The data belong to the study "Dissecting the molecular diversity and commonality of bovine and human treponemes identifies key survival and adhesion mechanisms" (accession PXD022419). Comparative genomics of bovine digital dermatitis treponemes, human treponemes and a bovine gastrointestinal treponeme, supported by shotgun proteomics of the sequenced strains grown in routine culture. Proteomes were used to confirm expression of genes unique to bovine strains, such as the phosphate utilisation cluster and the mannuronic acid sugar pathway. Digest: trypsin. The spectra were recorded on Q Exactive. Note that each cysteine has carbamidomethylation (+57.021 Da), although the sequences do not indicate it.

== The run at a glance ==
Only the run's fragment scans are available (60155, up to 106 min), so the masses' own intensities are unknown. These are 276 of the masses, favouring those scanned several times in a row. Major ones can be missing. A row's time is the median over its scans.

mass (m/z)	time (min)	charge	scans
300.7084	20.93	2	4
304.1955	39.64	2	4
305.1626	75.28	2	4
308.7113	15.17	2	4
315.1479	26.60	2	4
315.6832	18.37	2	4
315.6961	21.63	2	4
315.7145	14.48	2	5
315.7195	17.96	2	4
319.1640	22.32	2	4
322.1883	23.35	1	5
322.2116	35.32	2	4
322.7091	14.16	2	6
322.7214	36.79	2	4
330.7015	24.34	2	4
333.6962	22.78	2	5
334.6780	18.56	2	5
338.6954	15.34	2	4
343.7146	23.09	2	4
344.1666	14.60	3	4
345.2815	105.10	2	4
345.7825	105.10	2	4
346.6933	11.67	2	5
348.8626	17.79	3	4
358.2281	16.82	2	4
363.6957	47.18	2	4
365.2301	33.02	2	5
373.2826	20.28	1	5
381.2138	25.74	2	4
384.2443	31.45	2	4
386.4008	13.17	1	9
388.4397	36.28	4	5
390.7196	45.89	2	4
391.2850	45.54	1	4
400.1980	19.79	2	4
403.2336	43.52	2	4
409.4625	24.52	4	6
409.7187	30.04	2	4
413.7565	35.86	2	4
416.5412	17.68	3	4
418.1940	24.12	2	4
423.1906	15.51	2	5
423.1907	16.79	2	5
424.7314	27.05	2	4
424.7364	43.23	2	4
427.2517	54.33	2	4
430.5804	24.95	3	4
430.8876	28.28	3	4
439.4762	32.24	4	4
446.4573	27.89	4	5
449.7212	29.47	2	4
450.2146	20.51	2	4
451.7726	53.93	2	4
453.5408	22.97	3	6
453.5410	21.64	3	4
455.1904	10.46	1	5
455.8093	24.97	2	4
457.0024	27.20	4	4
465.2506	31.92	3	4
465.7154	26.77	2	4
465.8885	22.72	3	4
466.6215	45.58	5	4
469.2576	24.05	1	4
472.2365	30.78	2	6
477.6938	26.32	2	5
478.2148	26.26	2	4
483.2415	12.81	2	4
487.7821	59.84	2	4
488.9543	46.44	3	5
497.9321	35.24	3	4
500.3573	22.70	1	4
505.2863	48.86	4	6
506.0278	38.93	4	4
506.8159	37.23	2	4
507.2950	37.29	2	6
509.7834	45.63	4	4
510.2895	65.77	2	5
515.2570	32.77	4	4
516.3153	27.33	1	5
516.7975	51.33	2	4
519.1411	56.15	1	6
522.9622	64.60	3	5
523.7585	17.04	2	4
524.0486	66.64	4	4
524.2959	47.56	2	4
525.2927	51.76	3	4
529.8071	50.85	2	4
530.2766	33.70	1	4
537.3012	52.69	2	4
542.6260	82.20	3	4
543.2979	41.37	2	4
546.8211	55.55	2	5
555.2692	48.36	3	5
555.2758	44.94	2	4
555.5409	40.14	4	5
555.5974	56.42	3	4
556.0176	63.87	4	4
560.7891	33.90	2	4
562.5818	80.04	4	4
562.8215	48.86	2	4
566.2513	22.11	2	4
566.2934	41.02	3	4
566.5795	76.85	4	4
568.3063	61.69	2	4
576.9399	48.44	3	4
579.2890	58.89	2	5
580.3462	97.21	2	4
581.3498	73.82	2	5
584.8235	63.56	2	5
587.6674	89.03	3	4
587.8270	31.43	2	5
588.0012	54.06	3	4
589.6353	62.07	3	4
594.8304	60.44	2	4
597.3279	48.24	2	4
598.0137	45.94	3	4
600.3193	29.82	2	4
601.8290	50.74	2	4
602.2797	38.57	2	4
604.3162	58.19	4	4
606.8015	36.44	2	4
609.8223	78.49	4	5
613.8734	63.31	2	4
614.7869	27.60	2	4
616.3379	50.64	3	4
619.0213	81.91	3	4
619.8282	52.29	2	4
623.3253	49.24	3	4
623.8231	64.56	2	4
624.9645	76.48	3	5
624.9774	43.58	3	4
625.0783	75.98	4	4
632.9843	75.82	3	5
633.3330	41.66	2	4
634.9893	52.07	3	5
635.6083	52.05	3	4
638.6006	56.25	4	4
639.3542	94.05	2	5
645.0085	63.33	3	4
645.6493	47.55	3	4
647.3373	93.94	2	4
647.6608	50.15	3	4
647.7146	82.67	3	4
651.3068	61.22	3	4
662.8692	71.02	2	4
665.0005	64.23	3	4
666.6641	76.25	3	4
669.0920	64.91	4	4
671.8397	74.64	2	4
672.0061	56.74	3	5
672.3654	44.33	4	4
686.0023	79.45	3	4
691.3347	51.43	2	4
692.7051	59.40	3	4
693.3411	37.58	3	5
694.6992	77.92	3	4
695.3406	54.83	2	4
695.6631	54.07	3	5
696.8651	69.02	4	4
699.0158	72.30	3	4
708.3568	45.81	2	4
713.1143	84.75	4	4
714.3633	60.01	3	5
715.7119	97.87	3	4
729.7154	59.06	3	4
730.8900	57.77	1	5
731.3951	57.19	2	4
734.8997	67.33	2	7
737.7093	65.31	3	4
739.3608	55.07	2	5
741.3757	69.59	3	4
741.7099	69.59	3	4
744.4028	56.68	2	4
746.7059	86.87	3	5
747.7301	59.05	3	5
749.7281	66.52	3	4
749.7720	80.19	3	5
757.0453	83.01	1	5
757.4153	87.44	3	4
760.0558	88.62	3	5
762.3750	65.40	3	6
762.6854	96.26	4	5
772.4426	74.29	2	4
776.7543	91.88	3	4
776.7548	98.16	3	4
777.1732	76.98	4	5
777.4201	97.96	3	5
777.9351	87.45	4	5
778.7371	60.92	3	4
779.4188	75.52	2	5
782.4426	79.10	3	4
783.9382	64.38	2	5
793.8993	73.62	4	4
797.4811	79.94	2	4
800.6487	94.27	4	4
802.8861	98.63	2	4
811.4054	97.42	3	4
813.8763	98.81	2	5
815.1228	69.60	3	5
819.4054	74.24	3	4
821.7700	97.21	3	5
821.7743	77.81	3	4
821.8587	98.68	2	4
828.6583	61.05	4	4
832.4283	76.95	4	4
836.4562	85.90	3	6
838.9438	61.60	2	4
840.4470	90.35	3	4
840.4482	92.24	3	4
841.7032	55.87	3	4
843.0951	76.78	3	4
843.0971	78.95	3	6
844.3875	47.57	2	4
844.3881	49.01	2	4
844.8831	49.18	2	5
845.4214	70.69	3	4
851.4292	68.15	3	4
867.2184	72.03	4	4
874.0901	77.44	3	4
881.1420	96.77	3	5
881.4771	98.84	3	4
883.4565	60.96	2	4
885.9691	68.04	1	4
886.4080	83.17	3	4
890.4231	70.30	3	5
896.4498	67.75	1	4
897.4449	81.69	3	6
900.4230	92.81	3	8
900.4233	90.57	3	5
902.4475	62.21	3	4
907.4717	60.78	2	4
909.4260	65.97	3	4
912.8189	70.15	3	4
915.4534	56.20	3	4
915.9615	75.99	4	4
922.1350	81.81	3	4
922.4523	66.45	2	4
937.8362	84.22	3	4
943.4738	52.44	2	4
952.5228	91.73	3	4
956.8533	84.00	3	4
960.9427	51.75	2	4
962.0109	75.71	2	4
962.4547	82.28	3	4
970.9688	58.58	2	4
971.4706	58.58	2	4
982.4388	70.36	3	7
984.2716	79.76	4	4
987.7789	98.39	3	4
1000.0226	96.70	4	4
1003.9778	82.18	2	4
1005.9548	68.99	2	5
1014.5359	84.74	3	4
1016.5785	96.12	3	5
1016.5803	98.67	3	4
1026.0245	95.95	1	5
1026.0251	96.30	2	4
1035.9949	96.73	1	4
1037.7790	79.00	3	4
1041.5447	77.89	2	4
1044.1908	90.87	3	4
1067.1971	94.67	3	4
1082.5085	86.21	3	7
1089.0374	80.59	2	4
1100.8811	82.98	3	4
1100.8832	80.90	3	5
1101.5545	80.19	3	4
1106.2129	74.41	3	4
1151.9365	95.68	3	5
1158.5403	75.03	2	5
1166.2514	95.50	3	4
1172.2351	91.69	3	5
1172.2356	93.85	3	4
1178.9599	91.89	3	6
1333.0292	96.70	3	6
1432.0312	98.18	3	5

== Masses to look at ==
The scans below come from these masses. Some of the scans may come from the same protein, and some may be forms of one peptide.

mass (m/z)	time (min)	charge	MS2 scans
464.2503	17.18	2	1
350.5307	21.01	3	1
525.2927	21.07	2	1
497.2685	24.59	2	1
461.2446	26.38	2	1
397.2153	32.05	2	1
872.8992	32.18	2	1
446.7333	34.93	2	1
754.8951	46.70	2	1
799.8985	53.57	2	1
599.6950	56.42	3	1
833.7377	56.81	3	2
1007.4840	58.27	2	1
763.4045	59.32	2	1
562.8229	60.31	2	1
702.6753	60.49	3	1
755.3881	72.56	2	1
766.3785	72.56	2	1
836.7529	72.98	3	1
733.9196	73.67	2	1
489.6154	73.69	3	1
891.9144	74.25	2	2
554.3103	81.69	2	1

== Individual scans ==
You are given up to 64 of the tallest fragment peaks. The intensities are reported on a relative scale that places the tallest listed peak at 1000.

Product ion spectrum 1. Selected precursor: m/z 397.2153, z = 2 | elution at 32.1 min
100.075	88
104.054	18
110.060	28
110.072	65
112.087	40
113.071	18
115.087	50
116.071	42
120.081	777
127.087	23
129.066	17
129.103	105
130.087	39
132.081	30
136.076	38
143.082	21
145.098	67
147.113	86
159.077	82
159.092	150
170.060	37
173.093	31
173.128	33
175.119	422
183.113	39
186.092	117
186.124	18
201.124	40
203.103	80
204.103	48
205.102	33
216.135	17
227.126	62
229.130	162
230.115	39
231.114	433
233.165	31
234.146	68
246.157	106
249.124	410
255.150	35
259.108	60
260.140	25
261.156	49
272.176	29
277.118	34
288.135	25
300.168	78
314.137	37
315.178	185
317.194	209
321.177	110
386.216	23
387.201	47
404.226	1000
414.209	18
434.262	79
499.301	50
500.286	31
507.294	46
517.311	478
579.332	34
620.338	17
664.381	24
Likeliest peptide: EFLSAAR, 99%
Peaks accounted for: {"175.12": "y(1)", "246.16": "y(2)", "317.19": "y(3)", "404.23": "y(4)", "517.31": "y(5)", "664.38": "y(6)", "277.12": "b(2)", "229.13": "y(2)-17", "300.17": "y(3)-17", "386.22": "y(4)-18", "387.20": "y(4)-17", "499.30": "y(5)-18", "500.29": "y(5)-17", "259.11": "b(2)-18", "249.12": "a(2)", "115.09": "int. AA-28", "143.08": "int. AA", "159.08": "int. SA", "173.13": "int. LS-28", "183.11": "int. LS-18", "201.12": "int. LS", "230.12": "int. SAA", "112.09": "immonium R-17", "120.08": "immonium F"}

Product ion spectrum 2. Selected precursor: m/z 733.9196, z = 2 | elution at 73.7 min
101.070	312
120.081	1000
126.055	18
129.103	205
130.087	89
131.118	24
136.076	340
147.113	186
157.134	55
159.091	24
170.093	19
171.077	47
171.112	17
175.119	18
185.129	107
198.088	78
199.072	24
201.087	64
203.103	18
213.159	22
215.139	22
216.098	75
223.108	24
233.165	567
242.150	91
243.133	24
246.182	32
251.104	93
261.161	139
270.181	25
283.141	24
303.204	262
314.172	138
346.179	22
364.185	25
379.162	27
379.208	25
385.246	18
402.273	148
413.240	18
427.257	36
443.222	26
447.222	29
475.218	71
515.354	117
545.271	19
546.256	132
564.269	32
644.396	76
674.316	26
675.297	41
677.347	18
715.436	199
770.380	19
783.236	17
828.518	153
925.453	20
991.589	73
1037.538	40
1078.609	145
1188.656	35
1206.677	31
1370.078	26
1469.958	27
Likeliest peptide: FLQSYLAELVGVK, 99%
Peaks accounted for: {"147.11": "y(1)", "246.18": "y(2)", "303.20": "y(3)", "402.27": "y(4)", "515.35": "y(5)", "644.40": "y(6)", "715.44": "y(7)", "828.52": "y(8)", "991.59": "y(9)", "1078.61": "y(10)", "1206.68": "y(11)", "261.16": "b(2)", "129.10": "y(1)-18", "130.09": "y(1)-17", "385.25": "y(4)-17", "1188.66": "y(11)-18", "233.17": "a(2)", "157.13": "int. LA-28", "185.13": "int. LA", "198.09": "int. QS-18", "201.09": "int. AE", "213.16": "int. LV", "215.14": "int. EL-28", "216.10": "int. QS", "223.11": "int. SY-28", "242.15": "int. LQ", "243.13": "int. EL", "251.10": "int. SY", "270.18": "int. LVG", "314.17": "int. LAE", "346.18": "int. SYL-18", "364.19": "int. SYL", "379.16": "int. QSY", "413.24": "int. AELV", "427.26": "int. LAEL", "101.07": "immonium Q", "120.08": "immonium F", "136.08": "immonium Y"}

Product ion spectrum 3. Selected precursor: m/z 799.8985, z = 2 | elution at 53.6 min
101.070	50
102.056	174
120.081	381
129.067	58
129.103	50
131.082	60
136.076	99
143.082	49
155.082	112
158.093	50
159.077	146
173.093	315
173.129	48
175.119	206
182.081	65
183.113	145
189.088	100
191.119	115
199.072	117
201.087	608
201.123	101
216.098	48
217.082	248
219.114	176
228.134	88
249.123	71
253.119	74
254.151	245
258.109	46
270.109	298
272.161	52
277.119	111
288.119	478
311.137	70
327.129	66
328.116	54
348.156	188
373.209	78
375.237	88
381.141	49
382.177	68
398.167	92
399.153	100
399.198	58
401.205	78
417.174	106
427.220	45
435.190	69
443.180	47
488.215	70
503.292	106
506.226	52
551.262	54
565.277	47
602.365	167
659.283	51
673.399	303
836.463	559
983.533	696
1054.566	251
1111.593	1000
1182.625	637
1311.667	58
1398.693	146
Likeliest peptide: AESEAGAFYAVQSLR, 99%
Peaks accounted for: {"175.12": "y(1)", "375.24": "y(3)", "503.29": "y(4)", "602.37": "y(5)", "673.40": "y(6)", "836.46": "y(7)", "983.53": "y(8)", "1054.57": "y(9)", "1111.59": "y(10)", "1182.63": "y(11)", "1311.67": "y(12)", "1398.69": "y(13)", "201.09": "b(2)", "288.12": "b(3)", "158.09": "y(1)-17", "270.11": "b(3)-18", "399.15": "b(4)-18", "173.09": "a(2)", "129.07": "int. AG", "173.13": "int. SL-28", "183.11": "int. SL-18", "189.09": "int. ES-28", "191.12": "int. AF-28", "199.07": "int. ES-18", "201.12": "int. SL", "216.10": "int. QS", "217.08": "int. ES", "219.11": "int. AF", "228.13": "int. VQ", "258.11": "int. EAG", "311.14": "int. FY", "382.18": "int. AFY", "101.07": "immonium Q", "102.06": "immonium E", "120.08": "immonium F", "136.08": "immonium Y"}

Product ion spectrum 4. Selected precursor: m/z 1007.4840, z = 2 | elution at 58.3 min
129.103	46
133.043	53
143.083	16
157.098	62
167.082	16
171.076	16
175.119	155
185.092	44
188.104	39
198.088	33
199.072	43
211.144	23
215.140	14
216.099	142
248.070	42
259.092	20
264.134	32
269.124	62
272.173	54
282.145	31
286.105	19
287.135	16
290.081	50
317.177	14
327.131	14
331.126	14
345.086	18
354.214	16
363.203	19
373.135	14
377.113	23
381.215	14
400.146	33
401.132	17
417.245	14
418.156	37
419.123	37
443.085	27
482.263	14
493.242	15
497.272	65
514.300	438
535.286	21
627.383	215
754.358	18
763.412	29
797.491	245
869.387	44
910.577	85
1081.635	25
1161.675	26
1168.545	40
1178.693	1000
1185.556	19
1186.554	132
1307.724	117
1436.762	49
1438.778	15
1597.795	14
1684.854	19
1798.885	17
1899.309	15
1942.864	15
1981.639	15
Likeliest peptide: NTDSCEEPGNIGILPLER, 99%
Peaks accounted for: {"175.12": "y(1)", "417.25": "y(3)", "514.30": "y(4)", "627.38": "y(5)", "797.49": "y(7)", "910.58": "y(8)", "1081.64": "y(10)", "1178.69": "y(11)", "1307.72": "y(12)", "1436.76": "y(13)", "1798.89": "y(16)", "216.10": "b(2)", "331.13": "b(3)", "418.16": "b(4)", "287.14": "y(2)-17", "497.27": "y(4)-17", "1161.68": "y(11)-17", "198.09": "b(2)-18", "199.07": "b(2)-17", "400.15": "b(4)-18", "401.13": "b(4)-17", "188.10": "a(2)", "211.14": "int. LP", "248.07": "int. SC", "259.09": "int. EE", "269.12": "int. PGN", "290.08": "int. CE", "377.11": "int. SCE", "419.12": "int. CEE", "133.04": "immonium C(cam)"}

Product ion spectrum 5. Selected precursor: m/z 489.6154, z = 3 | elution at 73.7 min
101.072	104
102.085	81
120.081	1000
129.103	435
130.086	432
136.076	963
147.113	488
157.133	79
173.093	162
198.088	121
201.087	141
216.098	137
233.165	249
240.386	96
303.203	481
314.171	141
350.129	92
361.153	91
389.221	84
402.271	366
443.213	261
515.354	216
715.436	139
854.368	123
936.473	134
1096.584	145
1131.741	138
Same neutral mass as scan 2, in a different charge state and at about the same time. Recurring here: scan 2's y(1), y(3), y(4), y(5) and y(7).
Likeliest peptide: FLQSYLAELVGVK, 99%
Peaks accounted for: {"147.11": "y(1)", "303.20": "y(3)", "402.27": "y(4)", "515.35": "y(5)", "715.44": "y(7)", "389.22": "b(3)", "129.10": "y(1)-18", "130.09": "y(1)-17", "233.17": "a(2)", "173.09": "int. AE-28", "198.09": "int. QS-18", "201.09": "int. AE", "216.10": "int. QS", "314.17": "int. LAE", "101.07": "immonium Q", "120.08": "immonium F", "136.08": "immonium Y"}

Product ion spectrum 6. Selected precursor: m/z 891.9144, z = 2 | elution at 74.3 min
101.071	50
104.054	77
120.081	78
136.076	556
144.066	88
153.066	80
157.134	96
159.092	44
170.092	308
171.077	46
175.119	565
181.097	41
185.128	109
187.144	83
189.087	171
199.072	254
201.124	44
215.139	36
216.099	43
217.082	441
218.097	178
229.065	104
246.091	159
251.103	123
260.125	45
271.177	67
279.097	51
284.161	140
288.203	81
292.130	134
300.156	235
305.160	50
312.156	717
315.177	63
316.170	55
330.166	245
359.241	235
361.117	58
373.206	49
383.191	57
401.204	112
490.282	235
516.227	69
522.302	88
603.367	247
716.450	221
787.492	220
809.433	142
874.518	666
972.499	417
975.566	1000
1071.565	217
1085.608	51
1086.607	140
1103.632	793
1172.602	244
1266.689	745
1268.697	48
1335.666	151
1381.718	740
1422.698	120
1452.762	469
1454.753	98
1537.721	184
Likeliest peptide: NMDSYTVYTWSLFR, 99%
Peaks accounted for: {"175.12": "y(1)", "522.30": "y(4)", "809.43": "y(6)", "972.50": "y(7)", "1071.57": "y(8)", "1172.60": "y(9)", "1335.67": "y(10)", "1422.70": "y(11)", "1537.72": "y(12)", "246.09": "b(2)", "361.12": "b(3)", "305.16": "y(2)-17", "229.07": "b(2)-17", "218.10": "a(2)", "104.05": "immonium M", "120.08": "immonium F", "136.08": "immonium Y", "159.09": "immonium W"}
Likely interfering peptide: DTIADYQTSALLMAIR (2+, m/z 891.46): b(2) 217.08, y(2) 288.20, b(3) 330.17, y(3) 359.24, b(4) 401.20, y(4) 490.28, b(5) 516.23, y(5) 603.37, y(6) 716.45, y(8) 874.52, y(9) 975.57, y(11) 1266.69, y(12) 1381.72

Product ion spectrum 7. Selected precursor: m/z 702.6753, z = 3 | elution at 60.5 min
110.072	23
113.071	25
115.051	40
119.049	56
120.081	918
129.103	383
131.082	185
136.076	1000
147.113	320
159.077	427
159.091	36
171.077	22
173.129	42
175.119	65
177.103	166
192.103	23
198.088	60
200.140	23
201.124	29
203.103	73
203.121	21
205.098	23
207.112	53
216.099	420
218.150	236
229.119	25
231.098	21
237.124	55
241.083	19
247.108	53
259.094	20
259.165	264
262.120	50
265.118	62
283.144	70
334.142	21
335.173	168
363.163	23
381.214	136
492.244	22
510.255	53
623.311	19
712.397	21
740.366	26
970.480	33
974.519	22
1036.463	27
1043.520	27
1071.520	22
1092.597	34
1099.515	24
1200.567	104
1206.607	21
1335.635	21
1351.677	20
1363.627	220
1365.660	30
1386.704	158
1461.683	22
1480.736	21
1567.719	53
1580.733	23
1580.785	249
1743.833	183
Likeliest peptide: TGGFYTEEEIRDVVEYAK, 99%
Peaks accounted for: {"147.11": "y(1)", "218.15": "y(2)", "381.21": "y(3)", "510.26": "y(4)", "1092.60": "y(9)", "740.37": "y(12)^2", "1580.79": "y(13)", "1743.83": "y(14)", "159.08": "b(2)", "216.10": "b(3)", "363.16": "b(4)", "129.10": "y(1)-18", "200.14": "y(2)-18", "201.12": "y(2)-17", "492.24": "y(4)-18", "198.09": "b(3)-18", "131.08": "a(2)", "335.17": "a(4)", "115.05": "int. GG", "177.10": "int. GF-28", "203.10": "int. TE-28", "205.10": "int. GF", "229.12": "int. VE", "231.10": "int. TE", "237.12": "int. YT-28", "241.08": "int. EE-18", "247.11": "int. YT-18", "259.09": "int. EE", "262.12": "int. GGF", "265.12": "int. YT", "120.08": "immonium F", "136.08": "immonium Y"}

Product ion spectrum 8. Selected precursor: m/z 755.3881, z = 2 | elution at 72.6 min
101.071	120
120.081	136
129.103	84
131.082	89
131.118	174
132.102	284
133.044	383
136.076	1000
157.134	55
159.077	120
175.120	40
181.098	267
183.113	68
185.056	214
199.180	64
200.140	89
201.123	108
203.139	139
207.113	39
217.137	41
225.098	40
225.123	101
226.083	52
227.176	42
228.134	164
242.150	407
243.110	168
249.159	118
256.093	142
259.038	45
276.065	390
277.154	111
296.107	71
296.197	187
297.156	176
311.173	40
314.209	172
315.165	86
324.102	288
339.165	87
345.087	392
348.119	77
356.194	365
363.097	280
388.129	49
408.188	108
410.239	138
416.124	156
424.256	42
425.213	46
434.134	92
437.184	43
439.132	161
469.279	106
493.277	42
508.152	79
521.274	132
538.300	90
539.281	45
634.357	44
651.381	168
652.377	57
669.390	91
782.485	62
Likeliest peptide: LQNLSLLYCDSAL, 99%
Peaks accounted for: {"132.10": "y(1)", "203.14": "y(2)", "242.15": "b(2)", "356.19": "b(3)", "469.28": "b(4)", "669.39": "b(6)", "782.49": "b(7)", "225.12": "b(2)-17", "339.17": "b(3)-17", "538.30": "b(5)-18", "539.28": "b(5)-17", "651.38": "b(6)-18", "296.20": "int. LSL-18", "297.16": "int. NLS-18", "314.21": "int. LSL", "315.17": "int. NLS", "345.09": "int. CDS-18", "363.10": "int. CDS", "434.13": "int. CDSA", "437.18": "int. LYC", "439.13": "int. YCD", "101.07": "immonium Q", "133.04": "immonium C(cam)", "136.08": "immonium Y"}

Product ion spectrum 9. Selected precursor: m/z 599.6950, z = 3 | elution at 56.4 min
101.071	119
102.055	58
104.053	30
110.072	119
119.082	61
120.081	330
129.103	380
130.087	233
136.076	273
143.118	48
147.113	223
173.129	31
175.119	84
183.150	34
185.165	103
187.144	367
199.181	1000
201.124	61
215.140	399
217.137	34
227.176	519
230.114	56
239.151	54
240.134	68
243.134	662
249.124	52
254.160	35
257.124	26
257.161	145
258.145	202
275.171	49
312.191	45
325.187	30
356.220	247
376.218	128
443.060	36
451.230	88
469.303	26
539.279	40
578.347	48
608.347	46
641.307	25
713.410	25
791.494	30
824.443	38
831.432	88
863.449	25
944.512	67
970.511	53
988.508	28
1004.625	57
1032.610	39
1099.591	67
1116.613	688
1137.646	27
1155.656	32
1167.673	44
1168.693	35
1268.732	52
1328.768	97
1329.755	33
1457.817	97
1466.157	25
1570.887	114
Likeliest peptide: ILLELVPRPQVYTQK, 99%
Peaks accounted for: {"147.11": "y(1)", "275.17": "y(2)", "376.22": "y(3)", "539.28": "y(4)", "863.45": "y(7)", "1116.61": "y(9)", "608.35": "y(10)^2", "1328.77": "y(11)", "1457.82": "y(12)", "1570.89": "y(13)", "227.18": "b(2)", "469.30": "b(4)", "129.10": "y(1)-18", "130.09": "y(1)-17", "257.16": "y(2)-18", "258.15": "y(2)-17", "1099.59": "y(9)-17", "199.18": "a(2)", "215.14": "int. LE-28", "230.11": "int. TQ", "243.13": "int. LE", "254.16": "int. PR", "325.19": "int. PQV", "356.22": "int. LLE", "101.07": "immonium Q", "102.06": "immonium E", "136.08": "immonium Y"}

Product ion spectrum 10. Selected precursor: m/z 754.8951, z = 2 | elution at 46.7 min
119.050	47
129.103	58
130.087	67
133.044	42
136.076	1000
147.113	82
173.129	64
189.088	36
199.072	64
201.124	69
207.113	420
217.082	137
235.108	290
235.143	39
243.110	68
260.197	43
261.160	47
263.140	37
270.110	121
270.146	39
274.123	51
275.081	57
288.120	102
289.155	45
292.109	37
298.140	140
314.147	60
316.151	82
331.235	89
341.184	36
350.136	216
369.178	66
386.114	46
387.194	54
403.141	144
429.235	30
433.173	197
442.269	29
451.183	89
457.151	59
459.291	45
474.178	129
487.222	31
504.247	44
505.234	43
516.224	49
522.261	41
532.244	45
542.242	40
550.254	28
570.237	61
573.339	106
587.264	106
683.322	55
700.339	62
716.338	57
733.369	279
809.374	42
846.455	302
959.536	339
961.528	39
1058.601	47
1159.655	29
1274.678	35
Likeliest peptide: YADTVIICNQALK, 99%
Peaks accounted for: {"147.11": "y(1)", "260.20": "y(2)", "331.24": "y(3)", "459.29": "y(4)", "573.34": "y(5)", "733.37": "y(6)", "846.46": "y(7)", "959.54": "y(8)", "1058.60": "y(9)", "1159.66": "y(10)", "1274.68": "y(11)", "235.11": "b(2)", "350.14": "b(3)", "451.18": "b(4)", "550.25": "b(5)", "129.10": "y(1)-18", "130.09": "y(1)-17", "442.27": "y(4)-17", "716.34": "y(6)-17", "433.17": "b(4)-18", "532.24": "b(5)-18", "207.11": "a(2)", "522.26": "a(5)", "173.13": "int. TV-28", "189.09": "int. DT-28", "199.07": "int. DT-18", "201.12": "int. TV", "217.08": "int. DT", "243.11": "int. NQ", "270.11": "int. ADT-18", "274.12": "int. IC", "275.08": "int. CN", "288.12": "int. ADT", "298.14": "int. DTV-18", "314.15": "int. NQA", "316.15": "int. DTV", "403.14": "int. CNQ", "429.24": "int. DTVI", "474.18": "int. CNQA", "516.22": "int. ICNQ", "133.04": "immonium C(cam)", "136.08": "immonium Y"}

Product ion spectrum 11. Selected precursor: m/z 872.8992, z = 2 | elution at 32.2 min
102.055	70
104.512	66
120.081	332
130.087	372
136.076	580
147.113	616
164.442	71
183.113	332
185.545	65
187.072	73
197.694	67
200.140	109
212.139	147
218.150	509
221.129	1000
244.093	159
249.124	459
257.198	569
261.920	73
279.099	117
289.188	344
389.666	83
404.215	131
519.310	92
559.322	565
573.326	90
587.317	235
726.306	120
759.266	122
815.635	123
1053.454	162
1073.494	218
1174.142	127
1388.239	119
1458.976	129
Likeliest peptide: no peptide assigned

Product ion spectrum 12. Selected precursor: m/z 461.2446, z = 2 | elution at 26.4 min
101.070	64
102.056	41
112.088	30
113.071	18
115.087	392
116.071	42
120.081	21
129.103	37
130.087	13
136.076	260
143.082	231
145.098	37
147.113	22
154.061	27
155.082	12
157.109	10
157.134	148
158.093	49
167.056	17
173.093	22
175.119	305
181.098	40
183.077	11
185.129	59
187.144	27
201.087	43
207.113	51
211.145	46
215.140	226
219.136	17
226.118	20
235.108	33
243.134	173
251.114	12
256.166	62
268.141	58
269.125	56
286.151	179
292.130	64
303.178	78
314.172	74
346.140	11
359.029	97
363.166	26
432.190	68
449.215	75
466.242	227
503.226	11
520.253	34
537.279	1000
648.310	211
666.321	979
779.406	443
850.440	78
Likeliest peptide: AALEAYQR, 99%
Peaks accounted for: {"175.12": "y(1)", "303.18": "y(2)", "466.24": "y(3)", "537.28": "y(4)", "666.32": "y(5)", "779.41": "y(6)", "850.44": "y(7)", "143.08": "b(2)", "256.17": "b(3)", "157.11": "y(1)-18", "158.09": "y(1)-17", "286.15": "y(2)-17", "449.22": "y(3)-17", "520.25": "y(4)-17", "648.31": "y(5)-18", "115.09": "a(2)", "157.13": "int. AL-28", "173.09": "int. EA-28", "183.08": "int. EA-18", "185.13": "int. AL", "201.09": "int. EA", "207.11": "int. AY-28", "215.14": "int. LE-28", "235.11": "int. AY", "243.13": "int. LE", "292.13": "int. YQ", "314.17": "int. ALE", "363.17": "int. AYQ", "101.07": "immonium Q", "102.06": "immonium E", "112.09": "immonium R-17", "136.08": "immonium Y"}

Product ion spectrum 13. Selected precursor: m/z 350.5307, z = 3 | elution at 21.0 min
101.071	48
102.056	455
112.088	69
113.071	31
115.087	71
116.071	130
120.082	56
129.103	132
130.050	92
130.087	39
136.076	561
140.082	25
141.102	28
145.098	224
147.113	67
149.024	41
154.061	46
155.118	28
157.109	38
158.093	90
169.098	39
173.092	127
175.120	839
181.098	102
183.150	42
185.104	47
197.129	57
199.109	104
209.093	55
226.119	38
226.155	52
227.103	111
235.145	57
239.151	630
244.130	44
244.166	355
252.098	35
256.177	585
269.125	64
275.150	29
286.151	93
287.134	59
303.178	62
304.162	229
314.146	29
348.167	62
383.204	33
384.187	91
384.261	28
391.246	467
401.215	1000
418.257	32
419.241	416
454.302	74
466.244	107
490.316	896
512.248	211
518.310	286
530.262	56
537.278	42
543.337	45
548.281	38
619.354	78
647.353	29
Relative to scan 12, this peptide measures about 128.10 Da heavier. Shared peaks include scan 12's y(1), y(2), y(3) and y(4). Moved by the same mass: scan 12's b(3) to 384.26 (b(4) here).
Likeliest peptide: KAALEAYQR, 98%
Peaks accounted for: {"175.12": "y(1)", "303.18": "y(2)", "466.24": "y(3)", "537.28": "y(4)", "384.26": "b(4)", "157.11": "y(1)-18", "158.09": "y(1)-17", "286.15": "y(2)-17", "101.07": "immonium Q", "102.06": "immonium E", "112.09": "immonium R-17", "136.08": "immonium Y"}

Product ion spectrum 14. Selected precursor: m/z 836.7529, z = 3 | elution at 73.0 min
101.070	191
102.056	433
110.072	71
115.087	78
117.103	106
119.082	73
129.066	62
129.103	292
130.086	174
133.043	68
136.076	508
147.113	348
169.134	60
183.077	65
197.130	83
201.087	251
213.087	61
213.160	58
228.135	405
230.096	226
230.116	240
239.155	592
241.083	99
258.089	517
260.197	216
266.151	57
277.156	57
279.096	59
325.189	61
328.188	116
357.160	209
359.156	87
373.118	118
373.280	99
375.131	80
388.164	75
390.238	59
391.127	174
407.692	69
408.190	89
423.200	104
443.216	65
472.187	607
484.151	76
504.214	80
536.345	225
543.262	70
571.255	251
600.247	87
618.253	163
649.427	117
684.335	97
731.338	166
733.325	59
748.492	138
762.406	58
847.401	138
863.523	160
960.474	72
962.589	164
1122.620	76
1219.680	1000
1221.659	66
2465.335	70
Likeliest peptide: VQCTEITQEAEPCVDVLYLLK, 99%
Peaks accounted for: {"147.11": "y(1)", "260.20": "y(2)", "373.28": "y(3)", "536.35": "y(4)", "649.43": "y(5)", "748.49": "y(6)", "863.52": "y(7)", "962.59": "y(8)", "1122.62": "y(9)", "1219.68": "y(10)", "228.14": "b(2)", "388.16": "b(3)", "618.25": "b(5)", "731.34": "b(6)", "129.10": "y(1)-18", "130.09": "y(1)-17", "472.19": "b(4)-17", "600.25": "b(5)-18", "183.08": "int. EA-18", "201.09": "int. EA", "213.16": "int. VL", "230.10": "int. PC-28", "258.09": "int. PC", "277.16": "int. LY", "328.19": "int. DVL", "357.16": "int. PCV", "359.16": "int. TQE", "373.12": "int. CTE-18", "375.13": "int. CVD", "390.24": "int. LYL", "391.13": "int. CTE", "504.21": "int. CTEI", "571.26": "int. PCVDV", "684.34": "int. PCVDVL", "101.07": "immonium Q", "102.06": "immonium E", "133.04": "immonium C(cam)", "136.08": "immonium Y"}

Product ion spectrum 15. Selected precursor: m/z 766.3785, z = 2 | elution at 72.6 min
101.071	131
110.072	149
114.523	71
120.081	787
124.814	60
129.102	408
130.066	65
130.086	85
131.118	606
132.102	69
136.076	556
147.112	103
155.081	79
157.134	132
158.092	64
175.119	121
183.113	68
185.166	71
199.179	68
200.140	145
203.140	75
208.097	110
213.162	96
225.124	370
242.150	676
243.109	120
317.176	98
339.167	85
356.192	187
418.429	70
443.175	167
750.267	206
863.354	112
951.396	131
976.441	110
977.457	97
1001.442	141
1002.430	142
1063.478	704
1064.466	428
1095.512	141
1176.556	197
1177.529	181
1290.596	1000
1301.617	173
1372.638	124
Against scan 8, the neutral mass is about 21.98 Da heavier. The peaks in common include scan 8's b(2), b(3), y(1) and y(2).
Likeliest peptide: LQNLSLLYCDSAL, carrying a sodium ion in place of a proton (+21.982 Da) at an undetermined site, 90%
Peaks accounted for: {"132.10": "y(1)", "203.14": "y(2)", "750.27": "y(6)", "863.35": "y(7)", "976.44": "y(8)", "1063.48": "y(9)", "1176.56": "y(10)", "1290.60": "y(11)", "242.15": "b(2)", "356.19": "b(3)", "225.12": "b(2)-17", "339.17": "b(3)-17", "243.11": "int. QN", "101.07": "immonium Q", "136.08": "immonium Y"}

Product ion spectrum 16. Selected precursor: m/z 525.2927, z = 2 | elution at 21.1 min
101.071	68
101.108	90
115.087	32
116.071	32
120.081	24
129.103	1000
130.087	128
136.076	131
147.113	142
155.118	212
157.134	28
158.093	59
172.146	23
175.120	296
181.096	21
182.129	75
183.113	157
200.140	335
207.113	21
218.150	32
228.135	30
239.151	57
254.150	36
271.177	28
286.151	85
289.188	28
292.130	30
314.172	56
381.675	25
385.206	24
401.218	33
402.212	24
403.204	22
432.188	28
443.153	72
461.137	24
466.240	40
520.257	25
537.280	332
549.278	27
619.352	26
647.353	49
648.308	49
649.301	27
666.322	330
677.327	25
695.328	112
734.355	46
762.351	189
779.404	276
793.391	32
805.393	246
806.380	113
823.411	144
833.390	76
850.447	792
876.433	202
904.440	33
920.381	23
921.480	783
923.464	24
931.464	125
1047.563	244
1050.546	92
Same neutral mass as scan 13, in a different charge state and at about the same time. Recurring here: that scan's y(1), y(3) and y(4).
Likeliest peptide: KAALEAYQR, 99%
Peaks accounted for: {"175.12": "y(1)", "466.24": "y(3)", "537.28": "y(4)", "666.32": "y(5)", "779.40": "y(6)", "850.45": "y(7)", "921.48": "y(8)", "200.14": "b(2)", "271.18": "b(3)", "158.09": "y(1)-17", "286.15": "y(2)-17", "520.26": "y(4)-17", "648.31": "y(5)-18", "649.30": "y(5)-17", "182.13": "b(2)-18", "183.11": "b(2)-17", "254.15": "b(3)-17", "101.11": "a(1)", "172.15": "a(2)", "292.13": "int. YQ", "314.17": "int. ALE", "385.21": "int. AALE", "101.07": "immonium Q", "136.08": "immonium Y"}

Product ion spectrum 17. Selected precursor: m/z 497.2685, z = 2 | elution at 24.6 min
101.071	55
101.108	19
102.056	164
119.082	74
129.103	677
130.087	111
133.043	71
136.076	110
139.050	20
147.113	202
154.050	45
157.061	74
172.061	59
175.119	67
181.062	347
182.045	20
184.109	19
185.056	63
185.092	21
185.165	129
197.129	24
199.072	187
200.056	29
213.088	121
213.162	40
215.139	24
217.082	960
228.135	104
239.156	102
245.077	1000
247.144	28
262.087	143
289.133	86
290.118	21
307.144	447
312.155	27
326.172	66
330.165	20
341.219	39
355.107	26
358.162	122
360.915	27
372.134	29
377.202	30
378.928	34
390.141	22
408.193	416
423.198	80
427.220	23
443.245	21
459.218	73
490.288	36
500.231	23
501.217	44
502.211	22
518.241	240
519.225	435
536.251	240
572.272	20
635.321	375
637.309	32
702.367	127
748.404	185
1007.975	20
Likeliest peptide: KYPDLTEK, 60%
Peaks accounted for: {"147.11": "y(1)", "377.20": "y(3)", "490.29": "y(4)", "702.37": "y(6)", "129.10": "y(1)-18", "130.09": "y(1)-17", "101.11": "a(1)", "102.06": "immonium E", "136.08": "immonium Y"}
Likely interfering peptide: DELVQTCK (2+, m/z 496.74): b(2) 245.08, y(2) 307.14, b(3) 358.16, y(3) 408.19, y(4) 536.25, y(5) 635.32, y(6) 748.40

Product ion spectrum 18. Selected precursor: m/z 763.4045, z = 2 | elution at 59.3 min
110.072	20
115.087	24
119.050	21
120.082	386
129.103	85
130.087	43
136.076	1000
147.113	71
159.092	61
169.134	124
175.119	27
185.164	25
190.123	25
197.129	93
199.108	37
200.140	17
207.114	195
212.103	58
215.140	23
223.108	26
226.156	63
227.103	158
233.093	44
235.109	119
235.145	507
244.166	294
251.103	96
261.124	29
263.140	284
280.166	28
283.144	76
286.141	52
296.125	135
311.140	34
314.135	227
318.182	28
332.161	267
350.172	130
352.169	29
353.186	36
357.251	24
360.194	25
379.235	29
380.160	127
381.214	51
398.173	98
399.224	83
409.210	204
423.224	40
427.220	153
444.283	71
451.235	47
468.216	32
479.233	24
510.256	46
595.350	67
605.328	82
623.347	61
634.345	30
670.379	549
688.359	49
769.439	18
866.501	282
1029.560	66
Likeliest peptide: VYSFYPVPESLPK, 99%
Peaks accounted for: {"147.11": "y(1)", "244.17": "y(2)", "357.25": "y(3)", "444.28": "y(4)", "670.38": "y(6)", "866.50": "y(8)", "1029.56": "y(9)", "263.14": "b(2)", "350.17": "b(3)", "129.10": "y(1)-18", "130.09": "y(1)-17", "226.16": "y(2)-18", "332.16": "b(3)-18", "479.23": "b(4)-18", "235.15": "a(2)", "169.13": "int. PV-28", "197.13": "int. PV", "199.11": "int. PE-28", "207.11": "int. SF-28", "223.11": "int. YS-28", "227.10": "int. PE", "233.09": "int. YS-18", "235.11": "int. SF", "251.10": "int. YS", "261.12": "int. YP", "283.14": "int. FY-28", "296.13": "int. PES-18", "311.14": "int. FY", "314.14": "int. PES", "360.19": "int. YPV", "380.16": "int. YSF-18", "398.17": "int. YSF", "423.22": "int. PVPE", "427.22": "int. PESL", "510.26": "int. PVPES", "120.08": "immonium F", "136.08": "immonium Y"}

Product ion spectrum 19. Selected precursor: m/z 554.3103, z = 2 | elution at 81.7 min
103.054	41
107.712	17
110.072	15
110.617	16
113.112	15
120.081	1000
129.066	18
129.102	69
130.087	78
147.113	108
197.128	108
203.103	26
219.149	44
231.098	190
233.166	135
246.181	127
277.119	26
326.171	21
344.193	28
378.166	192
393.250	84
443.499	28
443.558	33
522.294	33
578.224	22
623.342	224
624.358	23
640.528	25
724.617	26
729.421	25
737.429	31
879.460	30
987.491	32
Likeliest peptide: [Gln->pyro-Glu]-QIFITEFVK, 99%
Peaks accounted for: {"147.11": "y(1)", "246.18": "y(2)", "393.25": "y(3)", "522.29": "y(4)", "623.34": "y(5)", "129.10": "y(1)-18", "130.09": "y(1)-17", "197.13": "a(2)", "203.10": "int. TE-28", "231.10": "int. TE", "277.12": "int. EF", "378.17": "int. TEF", "120.08": "immonium F"}

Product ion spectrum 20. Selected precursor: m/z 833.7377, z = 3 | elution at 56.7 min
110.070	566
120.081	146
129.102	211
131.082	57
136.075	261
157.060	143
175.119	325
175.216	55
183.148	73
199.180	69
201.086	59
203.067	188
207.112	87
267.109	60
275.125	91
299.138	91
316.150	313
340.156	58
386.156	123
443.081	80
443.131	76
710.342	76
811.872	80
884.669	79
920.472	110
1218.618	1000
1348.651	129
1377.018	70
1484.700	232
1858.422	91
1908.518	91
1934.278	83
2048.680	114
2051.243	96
Likeliest peptide: SDIAYSAAVHHEPSNPLWWYR, 90%
Peaks accounted for: {"175.12": "y(1)", "710.34": "y(4)", "920.47": "y(6)", "1218.62": "y(9)", "1484.70": "y(11)", "203.07": "b(2)", "316.15": "b(3)", "267.11": "int. HE", "275.13": "int. HH", "110.07": "immonium H", "136.08": "immonium Y"}

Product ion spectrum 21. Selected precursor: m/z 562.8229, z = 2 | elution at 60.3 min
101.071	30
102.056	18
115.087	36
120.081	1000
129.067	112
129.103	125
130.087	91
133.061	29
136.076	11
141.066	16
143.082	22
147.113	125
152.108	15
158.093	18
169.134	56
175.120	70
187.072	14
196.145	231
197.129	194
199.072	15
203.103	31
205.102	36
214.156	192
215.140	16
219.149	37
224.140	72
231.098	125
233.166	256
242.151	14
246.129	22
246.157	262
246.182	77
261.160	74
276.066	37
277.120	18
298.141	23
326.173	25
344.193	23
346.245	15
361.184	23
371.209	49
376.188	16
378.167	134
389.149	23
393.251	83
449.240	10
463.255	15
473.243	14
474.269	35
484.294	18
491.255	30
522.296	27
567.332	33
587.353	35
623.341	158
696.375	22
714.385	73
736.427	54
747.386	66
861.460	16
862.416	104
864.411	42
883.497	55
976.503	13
Compared with scan 19, the neutral mass is about 17.03 Da heavier. Recurring here: scan 19's y(1), y(2), y(3), y(4) and y(5).
Likeliest peptide: QIFITEFVK, 99%
Peaks accounted for: {"147.11": "y(1)", "246.18": "y(2)", "393.25": "y(3)", "522.30": "y(4)", "623.34": "y(5)", "736.43": "y(6)", "883.50": "y(7)", "242.15": "b(2)", "129.10": "y(1)-18", "130.09": "y(1)-17", "224.14": "b(2)-18", "371.21": "b(3)-18", "484.29": "b(4)-18", "714.39": "b(6)-18", "861.46": "b(7)-18", "101.07": "a(1)", "214.16": "a(2)", "197.13": "int. IT-18", "203.10": "int. TE-28", "215.14": "int. IT", "231.10": "int. TE", "277.12": "int. EF", "378.17": "int. TEF", "491.26": "int. FITE", "102.06": "immonium E", "120.08": "immonium F"}
Likely interfering peptide: FLDCLLDAR (2+, m/z 561.79): y(1) 175.12, y(2) 246.16, b(2) 261.16, y(3) 361.18, b(3) 376.19, y(4) 474.27, y(5) 587.35, y(6) 747.39, y(7) 862.42

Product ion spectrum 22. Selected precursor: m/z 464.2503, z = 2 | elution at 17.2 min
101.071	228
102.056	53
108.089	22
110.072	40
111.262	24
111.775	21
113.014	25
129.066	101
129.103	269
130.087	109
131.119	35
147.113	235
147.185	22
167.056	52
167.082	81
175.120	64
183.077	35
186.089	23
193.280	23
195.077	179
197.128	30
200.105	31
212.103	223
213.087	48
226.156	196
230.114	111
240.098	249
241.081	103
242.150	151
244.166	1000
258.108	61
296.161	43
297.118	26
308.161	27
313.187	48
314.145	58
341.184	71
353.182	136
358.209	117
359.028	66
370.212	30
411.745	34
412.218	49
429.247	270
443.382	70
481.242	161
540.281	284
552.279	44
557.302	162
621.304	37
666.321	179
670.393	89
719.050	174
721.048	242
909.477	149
Likeliest peptide: QELQANPK, 99%
Peaks accounted for: {"147.11": "y(1)", "244.17": "y(2)", "358.21": "y(3)", "429.25": "y(4)", "557.30": "y(5)", "670.39": "y(6)", "258.11": "b(2)", "129.10": "y(1)-18", "130.09": "y(1)-17", "226.16": "y(2)-18", "341.18": "y(3)-17", "412.22": "y(4)-17", "540.28": "y(5)-17", "240.10": "b(2)-18", "241.08": "b(2)-17", "353.18": "b(3)-18", "481.24": "b(4)-18", "552.28": "b(5)-18", "666.32": "b(6)-18", "101.07": "a(1)", "230.11": "a(2)", "186.09": "int. AN", "200.11": "int. QA", "212.10": "int. NP", "242.15": "int. LQ", "313.19": "int. LQA", "314.15": "int. QAN", "102.06": "immonium E"}

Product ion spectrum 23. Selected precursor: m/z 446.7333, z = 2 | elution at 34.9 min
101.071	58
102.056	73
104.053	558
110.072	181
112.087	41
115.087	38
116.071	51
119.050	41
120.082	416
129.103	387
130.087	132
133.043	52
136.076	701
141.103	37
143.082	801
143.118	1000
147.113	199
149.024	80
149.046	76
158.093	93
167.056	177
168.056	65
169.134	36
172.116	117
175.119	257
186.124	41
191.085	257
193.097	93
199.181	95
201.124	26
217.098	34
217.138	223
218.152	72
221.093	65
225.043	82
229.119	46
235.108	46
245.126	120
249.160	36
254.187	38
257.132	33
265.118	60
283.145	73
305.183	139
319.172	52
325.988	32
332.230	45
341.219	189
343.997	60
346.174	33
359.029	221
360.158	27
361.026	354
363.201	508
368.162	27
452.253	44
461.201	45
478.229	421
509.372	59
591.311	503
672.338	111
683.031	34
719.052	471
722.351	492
Likeliest peptide: GIMLDTSR, 99%
Peaks accounted for: {"175.12": "y(1)", "363.20": "y(3)", "478.23": "y(4)", "591.31": "y(5)", "722.35": "y(6)", "158.09": "y(1)-17", "245.13": "y(2)-17", "346.17": "y(3)-17", "461.20": "y(4)-17", "143.12": "a(2)", "360.16": "int. MLD", "104.05": "immonium M", "112.09": "immonium R-17"}

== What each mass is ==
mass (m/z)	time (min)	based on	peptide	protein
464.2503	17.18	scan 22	QELQANPK	Tetratricopeptide repeat protein (A0A0B7GXE6)
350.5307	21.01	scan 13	KAALEAYQR	Tetratricopeptide repeat protein (A0A0B7GXE6)
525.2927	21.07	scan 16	KAALEAYQR	Tetratricopeptide repeat protein (A0A0B7GXE6)
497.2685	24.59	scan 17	KYPDLTEK (uncertain)	beta-N-acetylhexosaminidase (A0A0B7GSA8), if the peptide is right
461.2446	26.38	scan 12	AALEAYQR	Tetratricopeptide repeat protein (A0A0B7GXE6)
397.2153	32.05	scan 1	EFLSAAR	beta-N-acetylhexosaminidase (A0A0B7GSA8)
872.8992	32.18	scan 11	no label	-
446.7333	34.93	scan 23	GIMLDTSR	beta-N-acetylhexosaminidase (A0A0B7GSA8)
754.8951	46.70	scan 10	YADTVIICNQALK	Tetratricopeptide repeat protein (A0A0B7GXE6)
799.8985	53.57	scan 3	AESEAGAFYAVQSLR	beta-N-acetylhexosaminidase (A0A0B7GSA8)
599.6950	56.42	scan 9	ILLELVPRPQVYTQK	beta-N-acetylhexosaminidase (A0A0B7GSA8)
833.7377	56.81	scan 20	SDIAYSAAVHHEPSNPLWWYR	Tetratricopeptide repeat protein (A0A0B7GXE6)
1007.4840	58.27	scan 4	NTDSCEEPGNIGILPLER	beta-N-acetylhexosaminidase (A0A0B7GSA8)
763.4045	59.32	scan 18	VYSFYPVPESLPK	beta-N-acetylhexosaminidase (A0A0B7GSA8)
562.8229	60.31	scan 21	QIFITEFVK	beta-N-acetylhexosaminidase (A0A0B7GSA8)
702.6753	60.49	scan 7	TGGFYTEEEIRDVVEYAK	beta-N-acetylhexosaminidase (A0A0B7GSA8)
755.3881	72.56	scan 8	LQNLSLLYCDSAL	beta-N-acetylhexosaminidase (A0A0B7GSA8)
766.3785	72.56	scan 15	LQNLSLLYCDSAL + a sodium ion in place of a proton (+21.982 Da) (site open)	beta-N-acetylhexosaminidase (A0A0B7GSA8)
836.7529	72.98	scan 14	VQCTEITQEAEPCVDVLYLLK	beta-N-acetylhexosaminidase (A0A0B7GSA8)
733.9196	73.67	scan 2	FLQSYLAELVGVK	beta-N-acetylhexosaminidase (A0A0B7GSA8)
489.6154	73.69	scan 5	FLQSYLAELVGVK	beta-N-acetylhexosaminidase (A0A0B7GSA8)
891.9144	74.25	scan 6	NMDSYTVYTWSLFR	Tetratricopeptide repeat protein (A0A0B7GXE6)
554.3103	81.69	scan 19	[Gln->pyro-Glu]-QIFITEFVK	beta-N-acetylhexosaminidase (A0A0B7GSA8)

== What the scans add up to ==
- Scans 1, 2, 3, 4, 5, 7, 8, 9, 14, 15, 18, 19, 21 and 23: 11 peptides of beta-N-acetylhexosaminidase (FUT82_07365, A0A0B7GSA8, Treponema phagedenis). These scans cover residues 4-18, 36-76, 101-124, 152-159, 220-237, 415-445 and 507-519 of its 519 residues. Scan 17 may belong here too.
- Scans 6, 10, 12, 13, 16, 20 and 22: 6 peptides of Tetratricopeptide repeat protein (TPHV1_20137, A0A0B7GXE6, Treponema phagedenis). These scans cover residues 64-85, 89-101, 162-182 and 194-202 of its 221 residues.